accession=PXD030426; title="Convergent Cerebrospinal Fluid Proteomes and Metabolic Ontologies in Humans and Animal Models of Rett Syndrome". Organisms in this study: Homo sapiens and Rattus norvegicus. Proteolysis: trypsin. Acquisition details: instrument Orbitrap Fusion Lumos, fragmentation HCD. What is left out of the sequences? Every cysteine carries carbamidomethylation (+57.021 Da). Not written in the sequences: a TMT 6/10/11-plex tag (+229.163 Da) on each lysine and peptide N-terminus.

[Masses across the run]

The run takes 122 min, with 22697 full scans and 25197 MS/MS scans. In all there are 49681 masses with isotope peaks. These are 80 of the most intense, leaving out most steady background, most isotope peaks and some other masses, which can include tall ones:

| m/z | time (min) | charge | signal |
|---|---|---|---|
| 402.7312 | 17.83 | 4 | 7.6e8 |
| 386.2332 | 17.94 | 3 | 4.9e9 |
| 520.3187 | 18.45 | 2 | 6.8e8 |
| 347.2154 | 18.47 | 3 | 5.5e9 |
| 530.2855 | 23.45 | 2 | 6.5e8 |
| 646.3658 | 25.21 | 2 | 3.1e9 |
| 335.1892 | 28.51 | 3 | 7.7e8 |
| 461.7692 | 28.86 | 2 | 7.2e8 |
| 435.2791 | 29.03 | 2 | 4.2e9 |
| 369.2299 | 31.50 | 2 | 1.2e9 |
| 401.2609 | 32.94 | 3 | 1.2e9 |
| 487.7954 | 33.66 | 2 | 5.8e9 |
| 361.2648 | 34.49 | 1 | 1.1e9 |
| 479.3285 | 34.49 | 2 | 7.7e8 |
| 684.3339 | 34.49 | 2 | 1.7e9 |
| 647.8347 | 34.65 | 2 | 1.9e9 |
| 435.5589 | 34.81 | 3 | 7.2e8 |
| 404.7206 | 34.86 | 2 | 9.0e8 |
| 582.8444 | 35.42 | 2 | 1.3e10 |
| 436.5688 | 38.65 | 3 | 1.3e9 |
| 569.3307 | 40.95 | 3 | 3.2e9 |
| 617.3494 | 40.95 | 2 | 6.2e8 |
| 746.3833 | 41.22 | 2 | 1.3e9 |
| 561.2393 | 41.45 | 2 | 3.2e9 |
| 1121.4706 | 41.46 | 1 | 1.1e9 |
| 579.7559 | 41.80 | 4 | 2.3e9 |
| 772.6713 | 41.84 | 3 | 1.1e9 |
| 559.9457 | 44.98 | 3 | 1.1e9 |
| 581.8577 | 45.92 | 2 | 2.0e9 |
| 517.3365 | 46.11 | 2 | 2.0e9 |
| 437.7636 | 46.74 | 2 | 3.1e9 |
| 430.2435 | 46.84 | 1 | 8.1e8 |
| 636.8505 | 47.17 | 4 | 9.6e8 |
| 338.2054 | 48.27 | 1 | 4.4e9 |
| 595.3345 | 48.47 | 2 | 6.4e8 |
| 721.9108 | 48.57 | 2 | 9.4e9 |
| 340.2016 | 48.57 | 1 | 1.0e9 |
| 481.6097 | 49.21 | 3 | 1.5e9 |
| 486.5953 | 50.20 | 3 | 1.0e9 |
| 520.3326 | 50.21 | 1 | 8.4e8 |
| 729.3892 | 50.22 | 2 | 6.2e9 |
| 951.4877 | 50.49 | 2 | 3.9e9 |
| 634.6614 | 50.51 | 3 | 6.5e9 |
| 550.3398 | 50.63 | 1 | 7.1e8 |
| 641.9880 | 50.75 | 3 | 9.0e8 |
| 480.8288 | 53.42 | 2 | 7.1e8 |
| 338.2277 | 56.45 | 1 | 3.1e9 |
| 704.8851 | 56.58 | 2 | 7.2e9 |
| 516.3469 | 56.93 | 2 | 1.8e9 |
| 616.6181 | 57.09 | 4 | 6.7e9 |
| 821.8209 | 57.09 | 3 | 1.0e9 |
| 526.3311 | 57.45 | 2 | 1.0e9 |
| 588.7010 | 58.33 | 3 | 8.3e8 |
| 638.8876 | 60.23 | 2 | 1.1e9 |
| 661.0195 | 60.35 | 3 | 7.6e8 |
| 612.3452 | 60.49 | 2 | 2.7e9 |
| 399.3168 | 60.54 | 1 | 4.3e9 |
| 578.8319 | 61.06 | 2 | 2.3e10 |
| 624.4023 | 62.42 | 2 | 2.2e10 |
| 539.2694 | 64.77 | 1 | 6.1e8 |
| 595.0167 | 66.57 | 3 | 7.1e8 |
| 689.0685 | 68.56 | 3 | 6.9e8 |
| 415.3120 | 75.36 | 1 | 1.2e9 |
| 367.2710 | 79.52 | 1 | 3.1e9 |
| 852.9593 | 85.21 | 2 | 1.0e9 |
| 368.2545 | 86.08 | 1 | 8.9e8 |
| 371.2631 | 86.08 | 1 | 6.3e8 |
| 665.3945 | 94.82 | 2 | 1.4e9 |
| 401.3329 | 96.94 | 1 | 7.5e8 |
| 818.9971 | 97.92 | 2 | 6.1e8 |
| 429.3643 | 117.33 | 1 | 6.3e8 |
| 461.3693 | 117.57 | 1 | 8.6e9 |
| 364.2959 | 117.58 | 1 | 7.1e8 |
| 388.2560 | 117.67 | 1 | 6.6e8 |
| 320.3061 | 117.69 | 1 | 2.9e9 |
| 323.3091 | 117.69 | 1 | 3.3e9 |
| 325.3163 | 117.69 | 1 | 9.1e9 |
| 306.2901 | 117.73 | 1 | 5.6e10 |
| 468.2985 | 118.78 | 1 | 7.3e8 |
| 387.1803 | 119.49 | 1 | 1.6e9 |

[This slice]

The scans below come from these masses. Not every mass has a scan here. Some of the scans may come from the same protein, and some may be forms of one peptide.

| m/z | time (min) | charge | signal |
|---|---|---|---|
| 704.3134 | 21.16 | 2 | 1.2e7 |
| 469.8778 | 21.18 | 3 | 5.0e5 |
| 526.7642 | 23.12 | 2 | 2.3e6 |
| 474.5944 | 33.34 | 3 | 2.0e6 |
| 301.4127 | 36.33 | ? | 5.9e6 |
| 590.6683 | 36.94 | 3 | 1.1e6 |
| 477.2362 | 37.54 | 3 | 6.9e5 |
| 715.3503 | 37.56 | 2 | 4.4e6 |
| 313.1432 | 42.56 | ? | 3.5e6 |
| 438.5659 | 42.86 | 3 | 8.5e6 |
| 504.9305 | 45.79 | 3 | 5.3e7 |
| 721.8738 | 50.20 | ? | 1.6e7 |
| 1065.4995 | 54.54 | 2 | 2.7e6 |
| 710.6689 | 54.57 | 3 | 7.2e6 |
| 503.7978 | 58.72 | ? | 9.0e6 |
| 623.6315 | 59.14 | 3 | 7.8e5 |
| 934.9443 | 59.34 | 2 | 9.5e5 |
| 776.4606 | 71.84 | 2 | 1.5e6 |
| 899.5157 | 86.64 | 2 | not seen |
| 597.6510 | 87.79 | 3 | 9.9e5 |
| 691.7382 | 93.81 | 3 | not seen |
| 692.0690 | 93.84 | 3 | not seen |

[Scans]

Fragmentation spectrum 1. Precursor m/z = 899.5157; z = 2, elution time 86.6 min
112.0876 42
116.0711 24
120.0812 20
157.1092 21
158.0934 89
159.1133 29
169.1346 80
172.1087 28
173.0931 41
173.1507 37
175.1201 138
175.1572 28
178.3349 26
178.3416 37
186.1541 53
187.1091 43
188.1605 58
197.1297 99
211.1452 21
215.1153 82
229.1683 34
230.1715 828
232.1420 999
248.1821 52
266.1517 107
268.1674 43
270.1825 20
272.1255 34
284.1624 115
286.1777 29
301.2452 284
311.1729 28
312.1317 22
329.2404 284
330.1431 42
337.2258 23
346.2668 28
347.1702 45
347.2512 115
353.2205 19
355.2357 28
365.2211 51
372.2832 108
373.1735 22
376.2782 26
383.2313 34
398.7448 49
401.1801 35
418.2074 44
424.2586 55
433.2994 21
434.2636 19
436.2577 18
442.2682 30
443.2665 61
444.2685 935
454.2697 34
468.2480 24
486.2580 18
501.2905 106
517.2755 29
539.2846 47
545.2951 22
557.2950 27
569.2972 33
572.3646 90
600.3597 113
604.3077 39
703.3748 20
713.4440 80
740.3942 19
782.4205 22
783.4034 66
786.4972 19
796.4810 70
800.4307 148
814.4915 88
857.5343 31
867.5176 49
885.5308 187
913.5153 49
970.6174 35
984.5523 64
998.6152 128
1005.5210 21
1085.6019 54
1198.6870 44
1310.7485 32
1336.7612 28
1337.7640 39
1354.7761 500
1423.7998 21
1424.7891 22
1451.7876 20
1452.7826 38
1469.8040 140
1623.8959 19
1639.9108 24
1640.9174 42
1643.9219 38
Proposed peptide: VN[+0.9840]GVLTALPVSVADGR
Match confidence: high
Other candidates: none found
Peak annotations: 112.0876 immonium R-NH3, 157.1092 y1-H2O, 158.0934 y1-NH3, 159.1133 internal VS-CO, 169.1346 internal PV-CO, 173.0931 internal TA, 175.1201 y1, 187.1091 internal VS, 197.1297 internal PV, 211.1452 internal LP, 215.1153 y2-NH3, 230.1715 whole tag, 232.1420 y2, 266.1517 internal PVS-H2O, 268.1674 internal LTA-H2O, 270.1825 internal GVL, 272.1255 internal N[+0.9840]GV, 284.1624 internal PVS, 286.1777 internal LTA, 301.2452 a1, 329.2404 b1, 330.1431 y3-NH3, 347.1702 y3, 373.1735 internal SVAD, 383.2313 internal TALP, 401.1801 y4-NH3, 418.2074 y4, 444.2685 b2, 454.2697 internal PVSVA, 501.2905 b3, 517.2755 y5, 569.2972 internal PVSVAD, 572.3646 a4, 600.3597 b4, 604.3077 y6, 703.3748 y7, 713.4440 b5, 782.4205 y8-H2O, 783.4034 y8-NH3, 786.4972 a6, 796.4810 b6-H2O, 800.4307 y8, 814.4915 b6, 857.5343 a7, 867.5176 b7-H2O, 885.5308 b7, 913.5153 y9, 970.6174 a8, 984.5523 y10, 998.6152 b8, 1085.6019 y11, 1198.6870 y12, 1336.7612 y14-H2O, 1337.7640 y14-H2O 13C, 1354.7761 y14, 1451.7876 y15-H2O, 1452.7826 y15-NH3, 1469.8040 y15

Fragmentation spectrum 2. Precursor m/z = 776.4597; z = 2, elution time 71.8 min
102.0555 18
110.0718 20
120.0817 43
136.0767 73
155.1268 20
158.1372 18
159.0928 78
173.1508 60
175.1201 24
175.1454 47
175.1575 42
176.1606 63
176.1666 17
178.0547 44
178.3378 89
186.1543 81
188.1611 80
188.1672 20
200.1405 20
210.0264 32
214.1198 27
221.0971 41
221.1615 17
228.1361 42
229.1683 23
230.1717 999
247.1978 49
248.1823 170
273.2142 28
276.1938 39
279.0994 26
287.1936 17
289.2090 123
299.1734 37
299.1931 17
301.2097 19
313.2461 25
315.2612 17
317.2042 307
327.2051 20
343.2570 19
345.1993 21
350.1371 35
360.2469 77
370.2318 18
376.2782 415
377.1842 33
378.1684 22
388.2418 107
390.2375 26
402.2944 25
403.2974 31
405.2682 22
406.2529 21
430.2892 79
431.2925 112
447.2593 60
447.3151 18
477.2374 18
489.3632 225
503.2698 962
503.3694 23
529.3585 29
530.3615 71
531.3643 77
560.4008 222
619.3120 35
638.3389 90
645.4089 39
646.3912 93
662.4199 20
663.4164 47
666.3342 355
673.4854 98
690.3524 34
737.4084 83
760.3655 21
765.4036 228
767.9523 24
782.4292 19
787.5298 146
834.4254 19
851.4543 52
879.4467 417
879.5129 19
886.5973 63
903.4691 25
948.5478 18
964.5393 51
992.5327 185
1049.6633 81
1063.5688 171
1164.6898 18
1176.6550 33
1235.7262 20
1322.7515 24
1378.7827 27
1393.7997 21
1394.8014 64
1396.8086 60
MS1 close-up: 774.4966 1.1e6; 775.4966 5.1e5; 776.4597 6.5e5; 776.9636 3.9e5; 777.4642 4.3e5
Proposed peptide: SADYVNLALK
Match confidence: high
Other candidates: none found
Peak annotations: 136.0767 immonium Y, 200.1405 internal NL-CO, 214.1198 internal VN, 228.1361 internal NL, 230.1717 whole tag, 279.0994 internal DY, 289.2090 a1, 299.1734 internal NLA, 317.2042 b1, 327.2051 internal VNL, 350.1371 internal ADY, 360.2469 a2, 370.2318 b2-H2O, 376.2782 y1, 377.1842 internal YVN, 378.1684 internal DYV, 388.2418 b2, 489.3632 y2, 503.2698 b3, 560.4008 y3, 638.3389 a4, 666.3342 b4, 673.4854 y4, 737.4084 a5, 765.4036 b5, 767.9523 parent-NH3 2+, 787.5298 y5, 851.4543 a6, 879.4467 b6, 886.5973 y6, 964.5393 a7, 992.5327 b7, 1049.6633 y7, 1063.5688 b8, 1164.6898 y8, 1176.6550 b9, 1235.7262 y9

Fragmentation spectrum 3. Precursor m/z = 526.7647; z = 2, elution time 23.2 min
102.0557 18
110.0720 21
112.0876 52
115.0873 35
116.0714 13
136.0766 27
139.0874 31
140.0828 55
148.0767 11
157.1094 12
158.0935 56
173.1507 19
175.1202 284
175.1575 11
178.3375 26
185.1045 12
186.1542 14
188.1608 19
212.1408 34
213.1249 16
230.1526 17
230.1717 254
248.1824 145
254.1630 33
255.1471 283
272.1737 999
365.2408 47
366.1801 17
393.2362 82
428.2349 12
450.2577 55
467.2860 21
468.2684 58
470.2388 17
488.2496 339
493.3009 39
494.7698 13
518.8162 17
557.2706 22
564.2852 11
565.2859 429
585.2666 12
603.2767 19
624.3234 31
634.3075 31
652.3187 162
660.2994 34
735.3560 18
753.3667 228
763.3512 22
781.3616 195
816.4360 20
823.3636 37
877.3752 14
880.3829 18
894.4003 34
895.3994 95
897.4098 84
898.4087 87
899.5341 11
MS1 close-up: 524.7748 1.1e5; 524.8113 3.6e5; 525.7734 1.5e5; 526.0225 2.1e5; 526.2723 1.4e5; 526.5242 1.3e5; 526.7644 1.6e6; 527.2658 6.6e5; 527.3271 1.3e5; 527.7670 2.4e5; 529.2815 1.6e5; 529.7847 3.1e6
Proposed peptide: YGN[+0.9840]SEPR
Match confidence: high
Other candidates: none found
Peak annotations: 102.0557 immonium E, 112.0876 immonium R-NH3, 136.0766 immonium Y, 157.1094 y1-H2O, 158.0935 y1-NH3, 175.1202 y1, 230.1717 whole tag, 254.1630 y2-H2O, 255.1471 y2-NH3, 272.1737 y2, 365.2408 a1, 393.2362 b1, 450.2577 b2, 470.2388 y4-H2O, 488.2496 y4, 565.2859 b3, 585.2666 y5-H2O, 603.2767 y5, 624.3234 a4, 634.3075 b4-H2O, 652.3187 b4, 660.2994 y6, 753.3667 a5, 763.3512 b5-H2O, 781.3616 b5

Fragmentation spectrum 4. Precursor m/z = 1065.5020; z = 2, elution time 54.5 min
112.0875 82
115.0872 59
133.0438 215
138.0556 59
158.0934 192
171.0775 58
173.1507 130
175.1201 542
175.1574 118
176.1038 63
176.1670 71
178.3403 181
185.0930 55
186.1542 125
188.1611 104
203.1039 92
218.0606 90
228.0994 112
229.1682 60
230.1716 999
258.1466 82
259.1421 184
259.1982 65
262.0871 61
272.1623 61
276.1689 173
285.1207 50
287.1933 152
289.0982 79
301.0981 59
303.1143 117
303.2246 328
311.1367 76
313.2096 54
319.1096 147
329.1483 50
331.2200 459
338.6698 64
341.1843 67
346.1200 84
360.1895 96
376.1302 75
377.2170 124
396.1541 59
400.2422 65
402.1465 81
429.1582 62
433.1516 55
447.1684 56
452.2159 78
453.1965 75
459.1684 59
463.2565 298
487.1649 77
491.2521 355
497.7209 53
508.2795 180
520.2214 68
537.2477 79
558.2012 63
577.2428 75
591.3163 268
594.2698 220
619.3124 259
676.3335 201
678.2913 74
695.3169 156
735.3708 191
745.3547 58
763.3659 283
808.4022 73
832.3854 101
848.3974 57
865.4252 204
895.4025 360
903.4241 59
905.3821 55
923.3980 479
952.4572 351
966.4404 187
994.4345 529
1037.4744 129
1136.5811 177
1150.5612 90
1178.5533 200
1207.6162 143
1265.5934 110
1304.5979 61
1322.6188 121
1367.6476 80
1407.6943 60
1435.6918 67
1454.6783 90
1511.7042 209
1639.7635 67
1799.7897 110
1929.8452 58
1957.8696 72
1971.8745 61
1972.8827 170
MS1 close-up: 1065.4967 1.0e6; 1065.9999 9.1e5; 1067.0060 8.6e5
Proposed peptide: TCQGSCAALSGLTGCTTR
Match confidence: high
Other candidates: none found
Peak annotations: 112.0875 immonium R-NH3, 133.0438 immonium C(cam), 158.0934 y1-NH3, 175.1201 y1, 185.0930 internal TT-H2O, 203.1039 internal TT, 218.0606 internal GC, 230.1716 whole tag, 258.1466 internal LSG, 259.1421 y2-NH3, 262.0871 internal CT, 272.1623 internal ALS, 276.1689 y2, 289.0982 internal CQ, 301.0981 internal SCA-H2O, 303.1143 internal CAA, 303.2246 a1, 319.1096 internal SCA, 331.2200 b1, 346.1200 internal CQG, 360.1895 y3-NH3, 376.1302 internal GSCA, 377.2170 y3, 433.1516 internal CQGS, 463.2565 a2, 491.2521 b2, 520.2214 y4-NH3, 537.2477 y4, 577.2428 y5-NH3, 591.3163 a3, 594.2698 y5, 619.3124 b3, 676.3335 b4, 678.2913 y6-NH3, 695.3169 y6, 735.3708 a5, 745.3547 b5-H2O, 763.3659 b5, 808.4022 y7, 848.3974 y8-NH3, 865.4252 y8, 895.4025 a6, 905.3821 b6-H2O, 923.3980 b6, 952.4572 y9, 966.4404 a7, 994.4345 b7, 1136.5811 y11, 1150.5612 a9, 1178.5533 b9, 1207.6162 y12, 1265.5934 b10, 1304.5979 b11-H2O, 1322.6188 b11, 1367.6476 y13, 1407.6943 a12, 1435.6918 b12, 1454.6783 y14, 1511.7042 y15, 1639.7635 y16, 1799.7897 y17

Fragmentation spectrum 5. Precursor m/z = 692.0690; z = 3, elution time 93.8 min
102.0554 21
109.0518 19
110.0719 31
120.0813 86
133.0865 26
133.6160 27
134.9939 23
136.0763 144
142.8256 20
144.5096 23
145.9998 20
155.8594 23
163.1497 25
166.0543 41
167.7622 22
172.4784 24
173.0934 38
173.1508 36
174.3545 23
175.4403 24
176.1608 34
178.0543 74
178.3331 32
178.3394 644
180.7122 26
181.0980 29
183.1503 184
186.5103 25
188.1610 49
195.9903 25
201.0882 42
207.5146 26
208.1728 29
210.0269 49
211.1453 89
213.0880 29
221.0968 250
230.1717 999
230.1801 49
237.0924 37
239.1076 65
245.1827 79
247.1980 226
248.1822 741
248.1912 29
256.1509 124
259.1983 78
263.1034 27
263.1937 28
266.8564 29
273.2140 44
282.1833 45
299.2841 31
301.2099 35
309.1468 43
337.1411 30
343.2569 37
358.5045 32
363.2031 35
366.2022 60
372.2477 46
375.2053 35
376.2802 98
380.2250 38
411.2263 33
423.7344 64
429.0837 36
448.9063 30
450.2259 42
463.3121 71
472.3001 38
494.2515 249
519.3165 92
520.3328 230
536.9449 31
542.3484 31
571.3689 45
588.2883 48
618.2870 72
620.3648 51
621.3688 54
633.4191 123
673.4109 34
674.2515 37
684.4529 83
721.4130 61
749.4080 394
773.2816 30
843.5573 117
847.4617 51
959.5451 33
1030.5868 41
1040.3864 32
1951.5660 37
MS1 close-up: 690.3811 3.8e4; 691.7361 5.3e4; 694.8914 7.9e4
Proposed peptide: AAFTEPLAEAPLLGSK isolated at M+1
Match confidence: high
Other candidates: none found
Peak annotations: 102.0554 immonium E, 120.0813 immonium F, 230.1717 whole tag, 273.2140 a1, 301.2099 b1, 372.2477 b2, 376.2802 y1, 463.3121 y2, 519.3165 b3, 520.3328 y3, 620.3648 b4, 621.3688 b4 13C, 633.4191 y4, 721.4130 a5, 749.4080 b5, 843.5573 y6, 959.5451 b7, 1030.5868 b8

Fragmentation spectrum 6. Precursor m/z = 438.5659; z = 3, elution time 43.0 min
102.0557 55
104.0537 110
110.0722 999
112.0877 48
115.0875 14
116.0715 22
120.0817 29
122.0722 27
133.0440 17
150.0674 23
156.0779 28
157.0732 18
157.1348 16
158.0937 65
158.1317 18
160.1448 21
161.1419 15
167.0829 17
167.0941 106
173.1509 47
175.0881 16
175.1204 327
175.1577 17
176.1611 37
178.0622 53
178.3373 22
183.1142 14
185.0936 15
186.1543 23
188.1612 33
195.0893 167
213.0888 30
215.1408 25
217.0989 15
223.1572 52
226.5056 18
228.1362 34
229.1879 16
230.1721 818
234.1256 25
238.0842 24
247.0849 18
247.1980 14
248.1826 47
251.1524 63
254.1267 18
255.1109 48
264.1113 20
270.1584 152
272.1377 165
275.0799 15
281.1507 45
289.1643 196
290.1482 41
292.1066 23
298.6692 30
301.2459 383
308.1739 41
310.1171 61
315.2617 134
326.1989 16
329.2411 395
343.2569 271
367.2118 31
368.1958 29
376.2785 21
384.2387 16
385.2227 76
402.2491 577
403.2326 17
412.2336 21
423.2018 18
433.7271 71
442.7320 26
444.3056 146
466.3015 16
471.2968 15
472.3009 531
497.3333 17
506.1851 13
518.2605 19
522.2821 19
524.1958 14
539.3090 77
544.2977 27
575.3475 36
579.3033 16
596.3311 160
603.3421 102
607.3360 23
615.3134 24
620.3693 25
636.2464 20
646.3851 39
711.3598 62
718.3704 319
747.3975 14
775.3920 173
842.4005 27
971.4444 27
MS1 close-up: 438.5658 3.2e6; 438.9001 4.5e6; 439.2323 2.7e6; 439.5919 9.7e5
Proposed peptide: LEMDGHLNR
Match confidence: high
Other candidates: none found
Peak annotations: 102.0557 immonium E, 104.0537 immonium M, 110.0722 immonium H, 112.0877 immonium R-NH3, 158.0937 y1-NH3, 167.0941 internal GH-CO, 175.1204 y1, 195.0893 internal GH, 223.1572 internal HL-CO, 228.1362 internal LN, 230.1721 whole tag, 251.1524 internal HL, 270.1584 y4 2+, 272.1377 y2-NH3, 289.1643 y2, 298.6692 y5 2+, 308.1739 internal GHL, 310.1171 internal DGH, 315.2617 a1, 343.2569 b1, 384.2387 y3-H2O, 385.2227 y3-NH3, 402.2491 y3, 423.2018 internal DGHL, 444.3056 a2, 472.3009 b2, 522.2821 y4-NH3, 539.3090 y4, 575.3475 a3, 579.3033 y5-NH3, 596.3311 y5, 603.3421 b3, 711.3598 y6, 718.3704 b4, 747.3975 a5, 775.3920 b5, 842.4005 y7, 971.4444 y8

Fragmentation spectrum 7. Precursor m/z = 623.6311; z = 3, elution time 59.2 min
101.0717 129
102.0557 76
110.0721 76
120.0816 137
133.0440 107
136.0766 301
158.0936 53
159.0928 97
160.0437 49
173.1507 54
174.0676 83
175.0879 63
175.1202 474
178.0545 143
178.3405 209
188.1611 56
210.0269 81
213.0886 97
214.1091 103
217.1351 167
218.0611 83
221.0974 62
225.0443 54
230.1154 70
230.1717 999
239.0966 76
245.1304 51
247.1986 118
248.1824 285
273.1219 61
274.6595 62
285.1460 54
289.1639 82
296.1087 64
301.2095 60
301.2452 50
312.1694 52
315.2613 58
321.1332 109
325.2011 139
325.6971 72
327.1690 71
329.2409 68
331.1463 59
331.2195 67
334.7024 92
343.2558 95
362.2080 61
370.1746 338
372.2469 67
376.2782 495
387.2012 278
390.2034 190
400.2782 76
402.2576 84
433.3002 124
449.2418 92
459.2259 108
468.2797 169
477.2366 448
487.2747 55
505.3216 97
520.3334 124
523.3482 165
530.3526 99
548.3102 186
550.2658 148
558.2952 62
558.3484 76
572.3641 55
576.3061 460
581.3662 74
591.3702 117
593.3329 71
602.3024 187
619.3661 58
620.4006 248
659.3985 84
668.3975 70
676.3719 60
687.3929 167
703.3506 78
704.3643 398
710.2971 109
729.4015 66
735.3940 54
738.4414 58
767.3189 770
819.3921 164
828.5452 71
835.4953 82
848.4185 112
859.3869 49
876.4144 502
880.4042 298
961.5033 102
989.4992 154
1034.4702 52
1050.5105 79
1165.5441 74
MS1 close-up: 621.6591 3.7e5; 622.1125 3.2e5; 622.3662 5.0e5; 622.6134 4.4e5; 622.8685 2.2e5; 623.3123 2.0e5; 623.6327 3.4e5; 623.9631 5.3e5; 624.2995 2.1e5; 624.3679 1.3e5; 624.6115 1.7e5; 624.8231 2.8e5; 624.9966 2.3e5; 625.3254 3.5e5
Proposed peptide: CSVQN[+0.9840]GLLGCYPDR
Match confidence: high
Other candidates: none found
Peak annotations: 101.0717 immonium Q, 133.0440 immonium C(cam), 136.0766 immonium Y, 158.0936 y1-NH3, 175.1202 y1, 213.0886 internal PD, 218.0611 internal GC, 230.1717 whole tag, 273.1219 y2-NH3, 331.1463 internal LGC, 362.2080 a1, 370.1746 y3-NH3, 387.2012 y3, 390.2034 b1, 449.2418 a2, 459.2259 b2-H2O, 477.2366 b2, 548.3102 a3, 550.2658 y4, 558.2952 b3-H2O, 576.3061 b3, 676.3719 a4, 704.3643 b4, 710.2971 y5, 767.3189 y6, 819.3921 b5, 848.4185 a6, 859.3869 b6-NH3, 876.4144 b6, 880.4042 y7, 961.5033 a7, 989.4992 b7, 1050.5105 y9, 1165.5441 y10

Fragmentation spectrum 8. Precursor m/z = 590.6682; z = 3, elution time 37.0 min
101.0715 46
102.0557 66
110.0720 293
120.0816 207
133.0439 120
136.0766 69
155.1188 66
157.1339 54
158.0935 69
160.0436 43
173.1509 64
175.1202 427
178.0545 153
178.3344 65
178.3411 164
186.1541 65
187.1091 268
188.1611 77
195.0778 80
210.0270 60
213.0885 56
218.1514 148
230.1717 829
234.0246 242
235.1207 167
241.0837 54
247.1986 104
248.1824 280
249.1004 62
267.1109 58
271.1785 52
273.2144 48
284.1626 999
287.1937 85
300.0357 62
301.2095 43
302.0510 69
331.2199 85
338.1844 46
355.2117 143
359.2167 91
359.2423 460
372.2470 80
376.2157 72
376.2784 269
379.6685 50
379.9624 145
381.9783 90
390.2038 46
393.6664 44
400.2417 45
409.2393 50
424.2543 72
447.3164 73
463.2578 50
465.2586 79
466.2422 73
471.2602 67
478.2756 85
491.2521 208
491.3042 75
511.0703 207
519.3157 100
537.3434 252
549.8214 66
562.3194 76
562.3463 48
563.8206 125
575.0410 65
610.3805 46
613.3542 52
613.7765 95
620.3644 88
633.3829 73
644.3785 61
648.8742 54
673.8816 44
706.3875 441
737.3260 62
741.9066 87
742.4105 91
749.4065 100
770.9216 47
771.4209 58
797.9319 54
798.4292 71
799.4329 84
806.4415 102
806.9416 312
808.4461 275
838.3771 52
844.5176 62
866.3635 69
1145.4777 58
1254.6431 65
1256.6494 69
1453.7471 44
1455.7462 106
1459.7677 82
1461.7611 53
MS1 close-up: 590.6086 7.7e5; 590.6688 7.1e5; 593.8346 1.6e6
Proposed peptide: GHSEKEVADAIR
Match confidence: high
Other candidates: none found
Peak annotations: 102.0557 immonium E, 110.0720 immonium H, 158.0935 y1-NH3, 175.1202 y1, 230.1717 whole tag, 271.1785 y2-NH3, 287.1937 b1, 359.2423 y3, 424.2543 b2, 563.8206 b6 2+, 613.3542 b7 2+, 644.3785 y6, 648.8742 b8 2+, 673.8816 y10 2+, 706.3875 b9 2+, 741.9066 b10 2+, 742.4105 y11 2+

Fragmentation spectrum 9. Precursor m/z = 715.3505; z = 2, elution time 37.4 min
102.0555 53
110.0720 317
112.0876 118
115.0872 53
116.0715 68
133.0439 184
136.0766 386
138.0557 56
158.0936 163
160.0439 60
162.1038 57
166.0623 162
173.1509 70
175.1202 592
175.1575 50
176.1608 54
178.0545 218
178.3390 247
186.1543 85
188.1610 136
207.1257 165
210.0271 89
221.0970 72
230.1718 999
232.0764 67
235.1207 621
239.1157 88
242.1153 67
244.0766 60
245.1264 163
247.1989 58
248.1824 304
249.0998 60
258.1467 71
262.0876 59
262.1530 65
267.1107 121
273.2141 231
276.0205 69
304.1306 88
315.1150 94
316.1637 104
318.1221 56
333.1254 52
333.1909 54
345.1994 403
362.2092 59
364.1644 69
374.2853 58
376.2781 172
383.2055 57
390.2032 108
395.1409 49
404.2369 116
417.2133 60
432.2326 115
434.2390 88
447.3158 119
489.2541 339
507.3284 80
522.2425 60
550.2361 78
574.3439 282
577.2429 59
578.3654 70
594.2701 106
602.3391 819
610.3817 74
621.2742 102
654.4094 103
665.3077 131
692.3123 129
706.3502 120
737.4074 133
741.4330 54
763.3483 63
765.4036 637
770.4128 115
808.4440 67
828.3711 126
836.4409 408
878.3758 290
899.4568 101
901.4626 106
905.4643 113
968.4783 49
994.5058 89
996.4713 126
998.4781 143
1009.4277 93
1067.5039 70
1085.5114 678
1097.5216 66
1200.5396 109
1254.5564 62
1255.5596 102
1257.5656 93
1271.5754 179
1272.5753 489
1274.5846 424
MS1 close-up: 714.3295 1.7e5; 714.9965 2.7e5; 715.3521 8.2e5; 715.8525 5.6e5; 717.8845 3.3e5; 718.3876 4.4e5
Proposed peptide: DSGLYACTASR
Match confidence: high
Other candidates: none found
Peak annotations: 112.0876 immonium R-NH3, 133.0439 immonium C(cam), 136.0766 immonium Y, 158.0936 y1-NH3, 175.1202 y1, 230.1718 whole tag, 245.1264 y2-NH3, 258.1467 internal SGL, 262.1530 y2, 315.1150 internal ACT-H2O, 316.1637 y3-NH3, 333.1254 internal ACT, 333.1909 y3, 345.1994 b1, 395.1409 internal YAC, 404.2369 a2, 417.2133 y4-NH3, 432.2326 b2, 434.2390 y4, 489.2541 b3, 574.3439 a4, 577.2429 y5-NH3, 594.2701 y5, 602.3391 b4, 665.3077 y6, 706.3502 parent-H2O 2+, 737.4074 a5, 765.4036 b5, 808.4440 a6, 828.3711 y7, 836.4409 b6, 968.4783 a7, 996.4713 b7, 998.4781 y9, 1067.5039 y10-H2O, 1085.5114 y10, 1097.5216 b8

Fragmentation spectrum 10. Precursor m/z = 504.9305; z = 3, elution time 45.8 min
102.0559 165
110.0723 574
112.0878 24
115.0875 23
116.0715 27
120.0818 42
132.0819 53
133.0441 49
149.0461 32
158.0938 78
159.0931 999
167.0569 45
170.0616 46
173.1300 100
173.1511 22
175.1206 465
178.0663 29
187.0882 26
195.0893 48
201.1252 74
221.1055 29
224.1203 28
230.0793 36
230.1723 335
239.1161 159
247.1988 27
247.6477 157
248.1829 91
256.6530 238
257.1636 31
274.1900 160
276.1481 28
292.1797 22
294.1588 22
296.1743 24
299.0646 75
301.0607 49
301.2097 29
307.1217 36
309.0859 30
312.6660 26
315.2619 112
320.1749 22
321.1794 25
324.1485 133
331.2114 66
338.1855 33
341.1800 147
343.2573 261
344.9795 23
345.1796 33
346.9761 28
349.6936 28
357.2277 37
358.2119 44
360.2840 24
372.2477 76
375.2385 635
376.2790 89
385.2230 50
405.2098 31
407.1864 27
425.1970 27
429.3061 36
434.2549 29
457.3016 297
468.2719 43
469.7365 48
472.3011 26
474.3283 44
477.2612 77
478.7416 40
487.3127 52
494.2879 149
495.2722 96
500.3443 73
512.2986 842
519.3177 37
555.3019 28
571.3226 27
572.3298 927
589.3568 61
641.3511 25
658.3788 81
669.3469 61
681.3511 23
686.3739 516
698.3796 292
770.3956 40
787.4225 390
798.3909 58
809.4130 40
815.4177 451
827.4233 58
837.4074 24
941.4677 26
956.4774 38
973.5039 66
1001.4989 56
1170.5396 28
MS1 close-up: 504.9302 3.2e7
Proposed peptide: LNDNEWHTVR
Match confidence: high
Other candidates: none found
Peak annotations: 102.0559 immonium E, 110.0723 immonium H, 112.0878 immonium R-NH3, 158.0938 y1-NH3, 159.0931 immonium W, 173.1300 internal TV-CO, 175.1206 y1, 201.1252 internal TV, 221.1055 internal HT-H2O, 230.0793 internal ND, 230.1723 whole tag, 239.1161 internal HT, 247.6477 y4-H2O 2+, 256.6530 y4 2+, 257.1636 y2-NH3, 274.1900 y2, 315.2619 a1, 320.1749 internal HTV-H2O, 324.1485 internal WH, 338.1855 internal HTV, 341.1800 y5-NH3 2+, 343.2573 b1, 349.6936 y5 2+, 357.2277 y3-H2O, 358.2119 y3-NH3, 375.2385 y3, 405.2098 y6-H2O 2+, 407.1864 internal WHT-H2O, 425.1970 internal WHT, 429.3061 a2, 457.3016 b2, 494.2879 y4-H2O, 495.2722 y4-NH3, 512.2986 y4, 555.3019 b3-NH3, 572.3298 b3, 658.3788 a4, 669.3469 b4-NH3, 681.3511 y5-NH3, 686.3739 b4, 698.3796 y5, 787.4225 a5, 798.3909 b5-NH3, 809.4130 y6-H2O, 815.4177 b5, 827.4233 y6, 941.4677 y7, 973.5039 a6, 1001.4989 b6, 1170.5396 y9

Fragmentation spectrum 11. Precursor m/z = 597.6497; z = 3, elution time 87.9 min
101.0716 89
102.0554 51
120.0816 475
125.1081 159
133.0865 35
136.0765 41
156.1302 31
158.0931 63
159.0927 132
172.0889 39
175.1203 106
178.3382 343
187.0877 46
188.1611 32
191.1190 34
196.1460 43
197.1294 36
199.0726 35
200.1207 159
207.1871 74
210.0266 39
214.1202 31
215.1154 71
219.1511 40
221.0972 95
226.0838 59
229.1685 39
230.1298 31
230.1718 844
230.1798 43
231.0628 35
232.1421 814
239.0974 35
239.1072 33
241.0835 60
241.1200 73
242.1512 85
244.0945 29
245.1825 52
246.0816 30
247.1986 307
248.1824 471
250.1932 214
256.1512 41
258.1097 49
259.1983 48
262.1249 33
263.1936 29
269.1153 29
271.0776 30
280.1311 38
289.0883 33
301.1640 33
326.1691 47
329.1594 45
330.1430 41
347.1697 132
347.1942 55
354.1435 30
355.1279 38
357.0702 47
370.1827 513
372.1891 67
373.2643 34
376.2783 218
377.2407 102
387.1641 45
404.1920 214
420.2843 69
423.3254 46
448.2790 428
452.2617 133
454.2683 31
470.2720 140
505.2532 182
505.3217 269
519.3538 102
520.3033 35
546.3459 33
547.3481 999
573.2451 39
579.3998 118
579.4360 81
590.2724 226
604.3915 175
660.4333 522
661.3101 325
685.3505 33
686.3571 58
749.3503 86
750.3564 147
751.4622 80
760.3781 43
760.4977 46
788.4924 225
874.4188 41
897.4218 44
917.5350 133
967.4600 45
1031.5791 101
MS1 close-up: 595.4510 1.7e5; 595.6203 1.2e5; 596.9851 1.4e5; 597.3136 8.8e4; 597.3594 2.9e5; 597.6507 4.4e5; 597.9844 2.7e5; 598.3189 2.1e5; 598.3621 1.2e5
Proposed peptide: FAVLQENVAWGN[+0.9840]GR
Match confidence: high
Other candidates: none found
Peak annotations: 101.0716 immonium Q, 102.0554 immonium E, 120.0816 immonium F, 158.0931 y1-NH3, 159.0927 immonium W, 175.1203 y1, 214.1202 internal NV, 215.1154 y2-NH3, 226.0838 internal EN-H2O, 230.1718 whole tag, 232.1421 y2, 242.1512 internal LQ, 244.0945 internal EN, 258.1097 internal QE, 329.1594 y3-H2O, 330.1430 y3-NH3, 347.1697 y3, 377.2407 b1, 387.1641 y4-NH3, 404.1920 y4, 420.2843 a2, 448.2790 b2, 519.3538 a3, 547.3481 b3, 573.2451 y5-NH3, 590.2724 y5, 660.4333 b4, 661.3101 y6, 760.3781 y7, 760.4977 a5, 788.4924 b5, 874.4188 y8, 917.5350 b6, 1031.5791 b7

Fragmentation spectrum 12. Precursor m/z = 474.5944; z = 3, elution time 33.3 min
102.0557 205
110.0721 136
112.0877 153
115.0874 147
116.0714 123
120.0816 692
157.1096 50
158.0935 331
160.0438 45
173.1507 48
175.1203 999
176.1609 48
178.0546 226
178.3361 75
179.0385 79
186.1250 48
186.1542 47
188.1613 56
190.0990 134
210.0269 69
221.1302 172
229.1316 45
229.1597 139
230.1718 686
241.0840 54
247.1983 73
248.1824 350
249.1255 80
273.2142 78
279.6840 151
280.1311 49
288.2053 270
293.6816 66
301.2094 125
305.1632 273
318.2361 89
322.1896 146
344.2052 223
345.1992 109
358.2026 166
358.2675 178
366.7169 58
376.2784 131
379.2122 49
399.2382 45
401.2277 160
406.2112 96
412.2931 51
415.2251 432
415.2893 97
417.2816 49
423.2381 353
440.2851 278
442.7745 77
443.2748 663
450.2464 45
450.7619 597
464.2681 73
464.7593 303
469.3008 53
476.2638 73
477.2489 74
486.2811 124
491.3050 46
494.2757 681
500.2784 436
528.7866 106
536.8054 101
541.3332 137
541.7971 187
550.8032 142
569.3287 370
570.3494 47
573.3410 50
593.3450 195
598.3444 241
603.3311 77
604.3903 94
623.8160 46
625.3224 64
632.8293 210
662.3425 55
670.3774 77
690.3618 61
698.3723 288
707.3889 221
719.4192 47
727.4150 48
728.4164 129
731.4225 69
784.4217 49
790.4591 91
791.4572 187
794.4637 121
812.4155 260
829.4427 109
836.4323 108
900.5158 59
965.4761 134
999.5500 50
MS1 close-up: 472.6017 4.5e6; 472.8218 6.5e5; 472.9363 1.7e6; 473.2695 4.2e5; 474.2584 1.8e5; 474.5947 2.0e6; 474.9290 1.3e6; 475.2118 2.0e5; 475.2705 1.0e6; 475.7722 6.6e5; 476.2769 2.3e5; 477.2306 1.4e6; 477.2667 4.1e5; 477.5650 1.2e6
Proposed peptide: AREENVATFR
Match confidence: high
Other candidates: none found
Peak annotations: 102.0557 immonium E, 112.0877 immonium R-NH3, 120.0816 immonium F, 157.1096 y1-H2O, 158.0935 y1-NH3, 175.1203 y1, 221.1302 internal TF-CO, 229.1597 b2 2+, 230.1718 whole tag, 249.1255 internal TF, 273.2142 a1, 293.6816 b3 2+, 301.2094 b1, 305.1632 y2-NH3, 322.1896 y2, 358.2026 b4 2+, 406.2112 y3-NH3, 415.2251 b5 2+, 423.2381 y3, 440.2851 b2-NH3, 464.7593 b6 2+, 476.2638 y4-H2O, 477.2489 y4-NH3, 494.2757 y4, 500.2784 b7 2+, 541.7971 b8-H2O 2+, 550.8032 b8 2+, 569.3287 b3-NH3, 593.3450 y5, 690.3618 y6-NH3, 698.3723 b4-NH3, 707.3889 y6, 812.4155 b5-NH3, 829.4427 b5, 836.4323 y7, 965.4761 y8, 999.5500 b7

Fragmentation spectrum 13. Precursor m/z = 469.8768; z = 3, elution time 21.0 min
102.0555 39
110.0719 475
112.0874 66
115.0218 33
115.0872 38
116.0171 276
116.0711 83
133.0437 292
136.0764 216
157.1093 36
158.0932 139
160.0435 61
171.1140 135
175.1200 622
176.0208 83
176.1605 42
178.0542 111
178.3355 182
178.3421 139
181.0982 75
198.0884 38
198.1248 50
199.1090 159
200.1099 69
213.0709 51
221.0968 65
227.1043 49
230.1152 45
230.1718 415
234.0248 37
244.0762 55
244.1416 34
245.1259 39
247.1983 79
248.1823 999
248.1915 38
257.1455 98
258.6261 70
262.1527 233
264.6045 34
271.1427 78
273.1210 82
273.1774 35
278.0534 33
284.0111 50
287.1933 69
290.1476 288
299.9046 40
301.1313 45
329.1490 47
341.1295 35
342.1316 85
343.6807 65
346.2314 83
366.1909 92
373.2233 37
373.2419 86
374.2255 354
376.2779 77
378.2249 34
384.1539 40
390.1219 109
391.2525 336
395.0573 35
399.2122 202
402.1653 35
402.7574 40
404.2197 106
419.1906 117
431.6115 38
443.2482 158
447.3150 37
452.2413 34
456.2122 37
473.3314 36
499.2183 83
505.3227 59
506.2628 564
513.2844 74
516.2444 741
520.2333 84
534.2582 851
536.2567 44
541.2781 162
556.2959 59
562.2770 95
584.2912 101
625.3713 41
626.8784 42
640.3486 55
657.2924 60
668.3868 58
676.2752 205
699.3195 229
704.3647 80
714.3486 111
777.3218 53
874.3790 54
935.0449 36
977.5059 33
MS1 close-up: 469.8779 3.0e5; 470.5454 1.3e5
Proposed peptide: GSCPTCPEDR
Match confidence: high
Other candidates: none found
Peak annotations: 102.0555 immonium E, 112.0874 immonium R-NH3, 133.0437 immonium C(cam), 157.1093 y1-H2O, 158.0932 y1-NH3, 175.1200 y1, 230.1718 whole tag, 258.6261 y4 2+, 273.1210 y2-NH3, 287.1933 b1, 290.1476 y2, 342.1316 internal PED, 346.2314 a2, 374.2255 b2, 402.1653 y3-NH3, 419.1906 y3, 499.2183 y4-NH3, 506.2628 a3, 516.2444 y4, 534.2582 b3, 676.2752 y5, 714.3486 b5-H2O, 777.3218 y6, 874.3790 y7

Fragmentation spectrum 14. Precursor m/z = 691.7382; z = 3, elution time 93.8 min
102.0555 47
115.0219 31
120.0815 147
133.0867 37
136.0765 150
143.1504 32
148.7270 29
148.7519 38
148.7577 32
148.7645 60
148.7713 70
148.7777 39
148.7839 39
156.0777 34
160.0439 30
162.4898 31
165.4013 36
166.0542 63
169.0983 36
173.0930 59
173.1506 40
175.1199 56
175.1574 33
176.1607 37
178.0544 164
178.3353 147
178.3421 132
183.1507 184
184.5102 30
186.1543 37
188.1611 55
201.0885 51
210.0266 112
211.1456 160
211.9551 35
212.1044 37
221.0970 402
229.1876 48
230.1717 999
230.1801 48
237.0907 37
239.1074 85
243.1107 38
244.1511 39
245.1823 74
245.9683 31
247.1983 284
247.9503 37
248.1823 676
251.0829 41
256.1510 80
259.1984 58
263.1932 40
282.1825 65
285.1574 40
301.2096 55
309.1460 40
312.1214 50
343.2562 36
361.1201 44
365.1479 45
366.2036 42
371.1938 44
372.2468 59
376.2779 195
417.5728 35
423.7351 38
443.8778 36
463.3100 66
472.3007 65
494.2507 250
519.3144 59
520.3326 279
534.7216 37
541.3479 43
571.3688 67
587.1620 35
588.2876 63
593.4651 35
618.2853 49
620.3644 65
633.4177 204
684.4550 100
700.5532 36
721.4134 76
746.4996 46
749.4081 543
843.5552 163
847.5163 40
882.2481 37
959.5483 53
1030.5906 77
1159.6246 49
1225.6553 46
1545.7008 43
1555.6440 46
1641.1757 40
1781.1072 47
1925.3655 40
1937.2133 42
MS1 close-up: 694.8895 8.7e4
Proposed peptide: AAFTEPLAEAPLLGSK
Match confidence: high
Other candidates: none found
Peak annotations: 102.0555 immonium E, 120.0815 immonium F, 230.1717 whole tag, 282.1825 internal PLA, 301.2096 b1, 372.2468 b2, 376.2779 y1, 463.3100 y2, 519.3144 b3, 520.3326 y3, 620.3644 b4, 633.4177 y4, 721.4134 a5, 746.4996 y5, 749.4081 b5, 843.5552 y6, 959.5483 b7, 1030.5906 b8, 1159.6246 b9

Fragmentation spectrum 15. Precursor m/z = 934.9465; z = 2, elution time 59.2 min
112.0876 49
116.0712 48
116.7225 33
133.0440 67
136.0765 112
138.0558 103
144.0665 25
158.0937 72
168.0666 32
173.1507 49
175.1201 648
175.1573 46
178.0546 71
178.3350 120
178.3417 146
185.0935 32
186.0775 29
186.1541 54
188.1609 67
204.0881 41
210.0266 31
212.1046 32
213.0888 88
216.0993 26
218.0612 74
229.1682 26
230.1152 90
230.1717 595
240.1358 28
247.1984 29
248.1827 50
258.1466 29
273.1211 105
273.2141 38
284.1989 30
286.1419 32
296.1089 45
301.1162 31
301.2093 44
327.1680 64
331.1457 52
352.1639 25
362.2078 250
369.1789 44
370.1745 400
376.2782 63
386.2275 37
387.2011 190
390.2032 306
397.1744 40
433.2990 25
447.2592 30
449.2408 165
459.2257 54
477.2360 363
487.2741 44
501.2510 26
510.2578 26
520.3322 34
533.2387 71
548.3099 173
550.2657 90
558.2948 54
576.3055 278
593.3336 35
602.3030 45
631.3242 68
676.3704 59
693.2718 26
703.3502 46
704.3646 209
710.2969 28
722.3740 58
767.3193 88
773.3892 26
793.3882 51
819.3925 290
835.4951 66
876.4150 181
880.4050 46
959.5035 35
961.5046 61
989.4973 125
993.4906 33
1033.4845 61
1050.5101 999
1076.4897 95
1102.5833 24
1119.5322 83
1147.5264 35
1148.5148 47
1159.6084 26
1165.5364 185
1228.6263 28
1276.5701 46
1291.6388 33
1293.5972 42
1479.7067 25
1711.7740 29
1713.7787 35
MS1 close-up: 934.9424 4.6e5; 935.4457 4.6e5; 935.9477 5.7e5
The same neutral mass as scan 7, at another charge and at about the same time. The peaks in common include that scan's y1, y3, y4, y5, y6, y7, y9 and y10.
Proposed peptide: CSVQN[+0.9840]GLLGCYPDR
Match confidence: high
Other candidates: none found
Peak annotations: 112.0876 immonium R-NH3, 133.0440 immonium C(cam), 136.0765 immonium Y, 158.0937 y1-NH3, 175.1201 y1, 185.0935 internal PD-CO, 213.0888 internal PD, 218.0612 internal GC, 230.1717 whole tag, 273.1211 y2-NH3, 284.1989 internal GLL, 286.1419 internal N[+0.9840]GL, 301.1162 internal QN[+0.9840]G, 331.1457 internal LGC, 362.2078 a1, 370.1745 y3-NH3, 387.2011 y3, 390.2032 b1, 449.2408 a2, 459.2257 b2-H2O, 477.2360 b2, 533.2387 y4-NH3, 548.3099 a3, 550.2657 y4, 558.2948 b3-H2O, 576.3055 b3, 676.3704 a4, 693.2718 y5-NH3, 704.3646 b4, 710.2969 y5, 767.3193 y6, 819.3925 b5, 876.4150 b6, 880.4050 y7, 961.5046 a7, 989.4973 b7, 993.4906 y8, 1033.4845 y9-NH3, 1050.5101 y9, 1102.5833 b8, 1147.5264 y10-H2O, 1148.5148 y10-NH3, 1159.6084 b9, 1165.5364 y10, 1276.5701 y11-NH3, 1293.5972 y11, 1479.7067 y13

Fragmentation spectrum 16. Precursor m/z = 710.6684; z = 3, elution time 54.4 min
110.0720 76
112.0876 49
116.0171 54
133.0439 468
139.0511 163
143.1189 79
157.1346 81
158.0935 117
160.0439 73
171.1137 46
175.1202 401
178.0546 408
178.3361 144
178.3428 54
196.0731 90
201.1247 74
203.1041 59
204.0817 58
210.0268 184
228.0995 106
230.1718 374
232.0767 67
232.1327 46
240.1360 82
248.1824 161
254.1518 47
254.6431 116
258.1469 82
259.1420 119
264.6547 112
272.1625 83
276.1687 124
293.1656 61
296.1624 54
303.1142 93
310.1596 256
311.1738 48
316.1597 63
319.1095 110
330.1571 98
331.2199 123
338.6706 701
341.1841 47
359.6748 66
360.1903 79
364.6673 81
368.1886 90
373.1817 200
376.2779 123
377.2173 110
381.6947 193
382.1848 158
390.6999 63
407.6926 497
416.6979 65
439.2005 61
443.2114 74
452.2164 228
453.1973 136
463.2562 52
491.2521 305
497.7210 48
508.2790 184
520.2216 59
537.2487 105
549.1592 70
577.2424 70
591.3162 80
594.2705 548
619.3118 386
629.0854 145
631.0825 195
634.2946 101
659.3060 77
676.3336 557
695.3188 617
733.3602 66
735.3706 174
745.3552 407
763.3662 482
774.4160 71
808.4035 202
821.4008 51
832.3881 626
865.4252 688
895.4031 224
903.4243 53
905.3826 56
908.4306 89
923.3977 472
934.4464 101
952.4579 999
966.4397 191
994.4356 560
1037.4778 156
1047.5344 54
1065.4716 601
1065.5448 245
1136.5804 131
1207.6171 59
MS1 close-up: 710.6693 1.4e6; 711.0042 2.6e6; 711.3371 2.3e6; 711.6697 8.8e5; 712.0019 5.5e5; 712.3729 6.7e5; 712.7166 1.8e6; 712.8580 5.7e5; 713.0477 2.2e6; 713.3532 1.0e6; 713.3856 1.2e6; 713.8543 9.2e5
Same neutral mass as scan 4, in a different charge state and at about the same time. Recurring here: scan 4's y4, y5, y6, y7, y8, y9, y11 and y12.
Proposed peptide: TCQGSCAALSGLTGCTTR
Match confidence: high
Other candidates: none found
Peak annotations: 112.0876 immonium R-NH3, 133.0439 immonium C(cam), 143.1189 internal GL-CO, 158.0935 y1-NH3, 171.1137 internal GL, 175.1202 y1, 201.1247 internal LS, 203.1041 internal TT, 204.0817 internal CA-CO, 230.1718 whole tag, 232.0767 internal CA, 240.1360 internal LSG-H2O, 254.1518 internal ALS-H2O, 258.1469 internal LSG, 259.1420 y2-NH3, 272.1625 internal ALS, 276.1687 y2, 303.1142 internal CAA, 319.1095 internal SCA, 331.2199 b1, 360.1903 y3-NH3, 377.2173 y3, 463.2562 a2, 491.2521 b2, 520.2216 y4-NH3, 537.2487 y4, 577.2424 y5-NH3, 591.3162 a3, 594.2705 y5, 619.3118 b3, 659.3060 b4-NH3, 676.3336 b4, 695.3188 y6, 735.3706 a5, 745.3552 b5-H2O, 763.3662 b5, 808.4035 y7, 865.4252 y8, 895.4031 a6, 905.3826 b6-H2O, 923.3977 b6, 934.4464 y9-H2O, 952.4579 y9, 966.4397 a7, 994.4356 b7, 1037.4778 a8, 1047.5344 y10-H2O, 1065.4716 b8, 1065.5448 y10, 1136.5804 y11, 1207.6171 y12

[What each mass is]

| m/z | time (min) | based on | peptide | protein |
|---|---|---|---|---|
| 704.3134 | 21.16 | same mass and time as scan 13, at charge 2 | GSCPTCPEDR | FCGBP |
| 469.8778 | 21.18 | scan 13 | GSCPTCPEDR | FCGBP |
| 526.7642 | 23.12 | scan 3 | YGN[+0.9840]SEPR | NRXN3 |
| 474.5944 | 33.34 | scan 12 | AREENVATFR | NRXN3 |
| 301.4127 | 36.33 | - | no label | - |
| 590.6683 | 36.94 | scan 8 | GHSEKEVADAIR | SDF4 |
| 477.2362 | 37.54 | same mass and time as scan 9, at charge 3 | DSGLYACTASR | FGFR2 |
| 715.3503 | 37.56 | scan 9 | DSGLYACTASR | FGFR2 |
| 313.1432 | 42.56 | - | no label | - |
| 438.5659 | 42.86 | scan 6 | LEMDGHLNR | SDF4 |
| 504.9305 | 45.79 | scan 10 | LNDNEWHTVR | NRXN3 (or a close relative) |
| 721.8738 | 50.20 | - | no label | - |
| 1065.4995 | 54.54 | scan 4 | TCQGSCAALSGLTGCTTR | FCGBP |
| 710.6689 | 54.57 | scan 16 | TCQGSCAALSGLTGCTTR | FCGBP |
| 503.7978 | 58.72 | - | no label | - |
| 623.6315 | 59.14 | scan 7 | CSVQN[+0.9840]GLLGCYPDR | FCGBP |
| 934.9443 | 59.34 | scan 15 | CSVQN[+0.9840]GLLGCYPDR | FCGBP |
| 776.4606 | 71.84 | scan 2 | SADYVNLALK | NRXN3 (or a close relative) |
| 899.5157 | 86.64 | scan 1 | VN[+0.9840]GVLTALPVSVADGR | FCGBP |
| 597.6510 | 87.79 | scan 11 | FAVLQENVAWGN[+0.9840]GR | FCGBP |
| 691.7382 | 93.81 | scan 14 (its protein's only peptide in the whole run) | AAFTEPLAEAPLLGSK | CDH23 (rests on one peptide) |
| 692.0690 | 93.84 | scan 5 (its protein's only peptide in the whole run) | AAFTEPLAEAPLLGSK isolated at M+1 | CDH23 (rests on one peptide) |

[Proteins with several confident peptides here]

- Scans 1, 4, 7, 11, 13, 15 and 16: 5 peptides of IgGFc-binding protein (FCGBP, Q9Y6R7, Homo sapiens). These scans cover residues 847-860, 1291-1304, 1756-1771, 1859-1868 and 5133-5150 of its 5405 residues.
- Scans 2, 3, 10 and 12: 4 peptides of Neurexin-3 (NRXN3, Q9Y4C0, Homo sapiens). These scans cover residues 181-187, 253-262, 302-311 and 771-780 of its 1643 residues. 2 of the peptides could also come from a close relative.
- Scans 6 and 8: 2 peptides of 45 kDa calcium-binding protein (SDF4, Q9BRK5, Homo sapiens). These scans cover residues 67-75 and 171-182 of its 362 residues.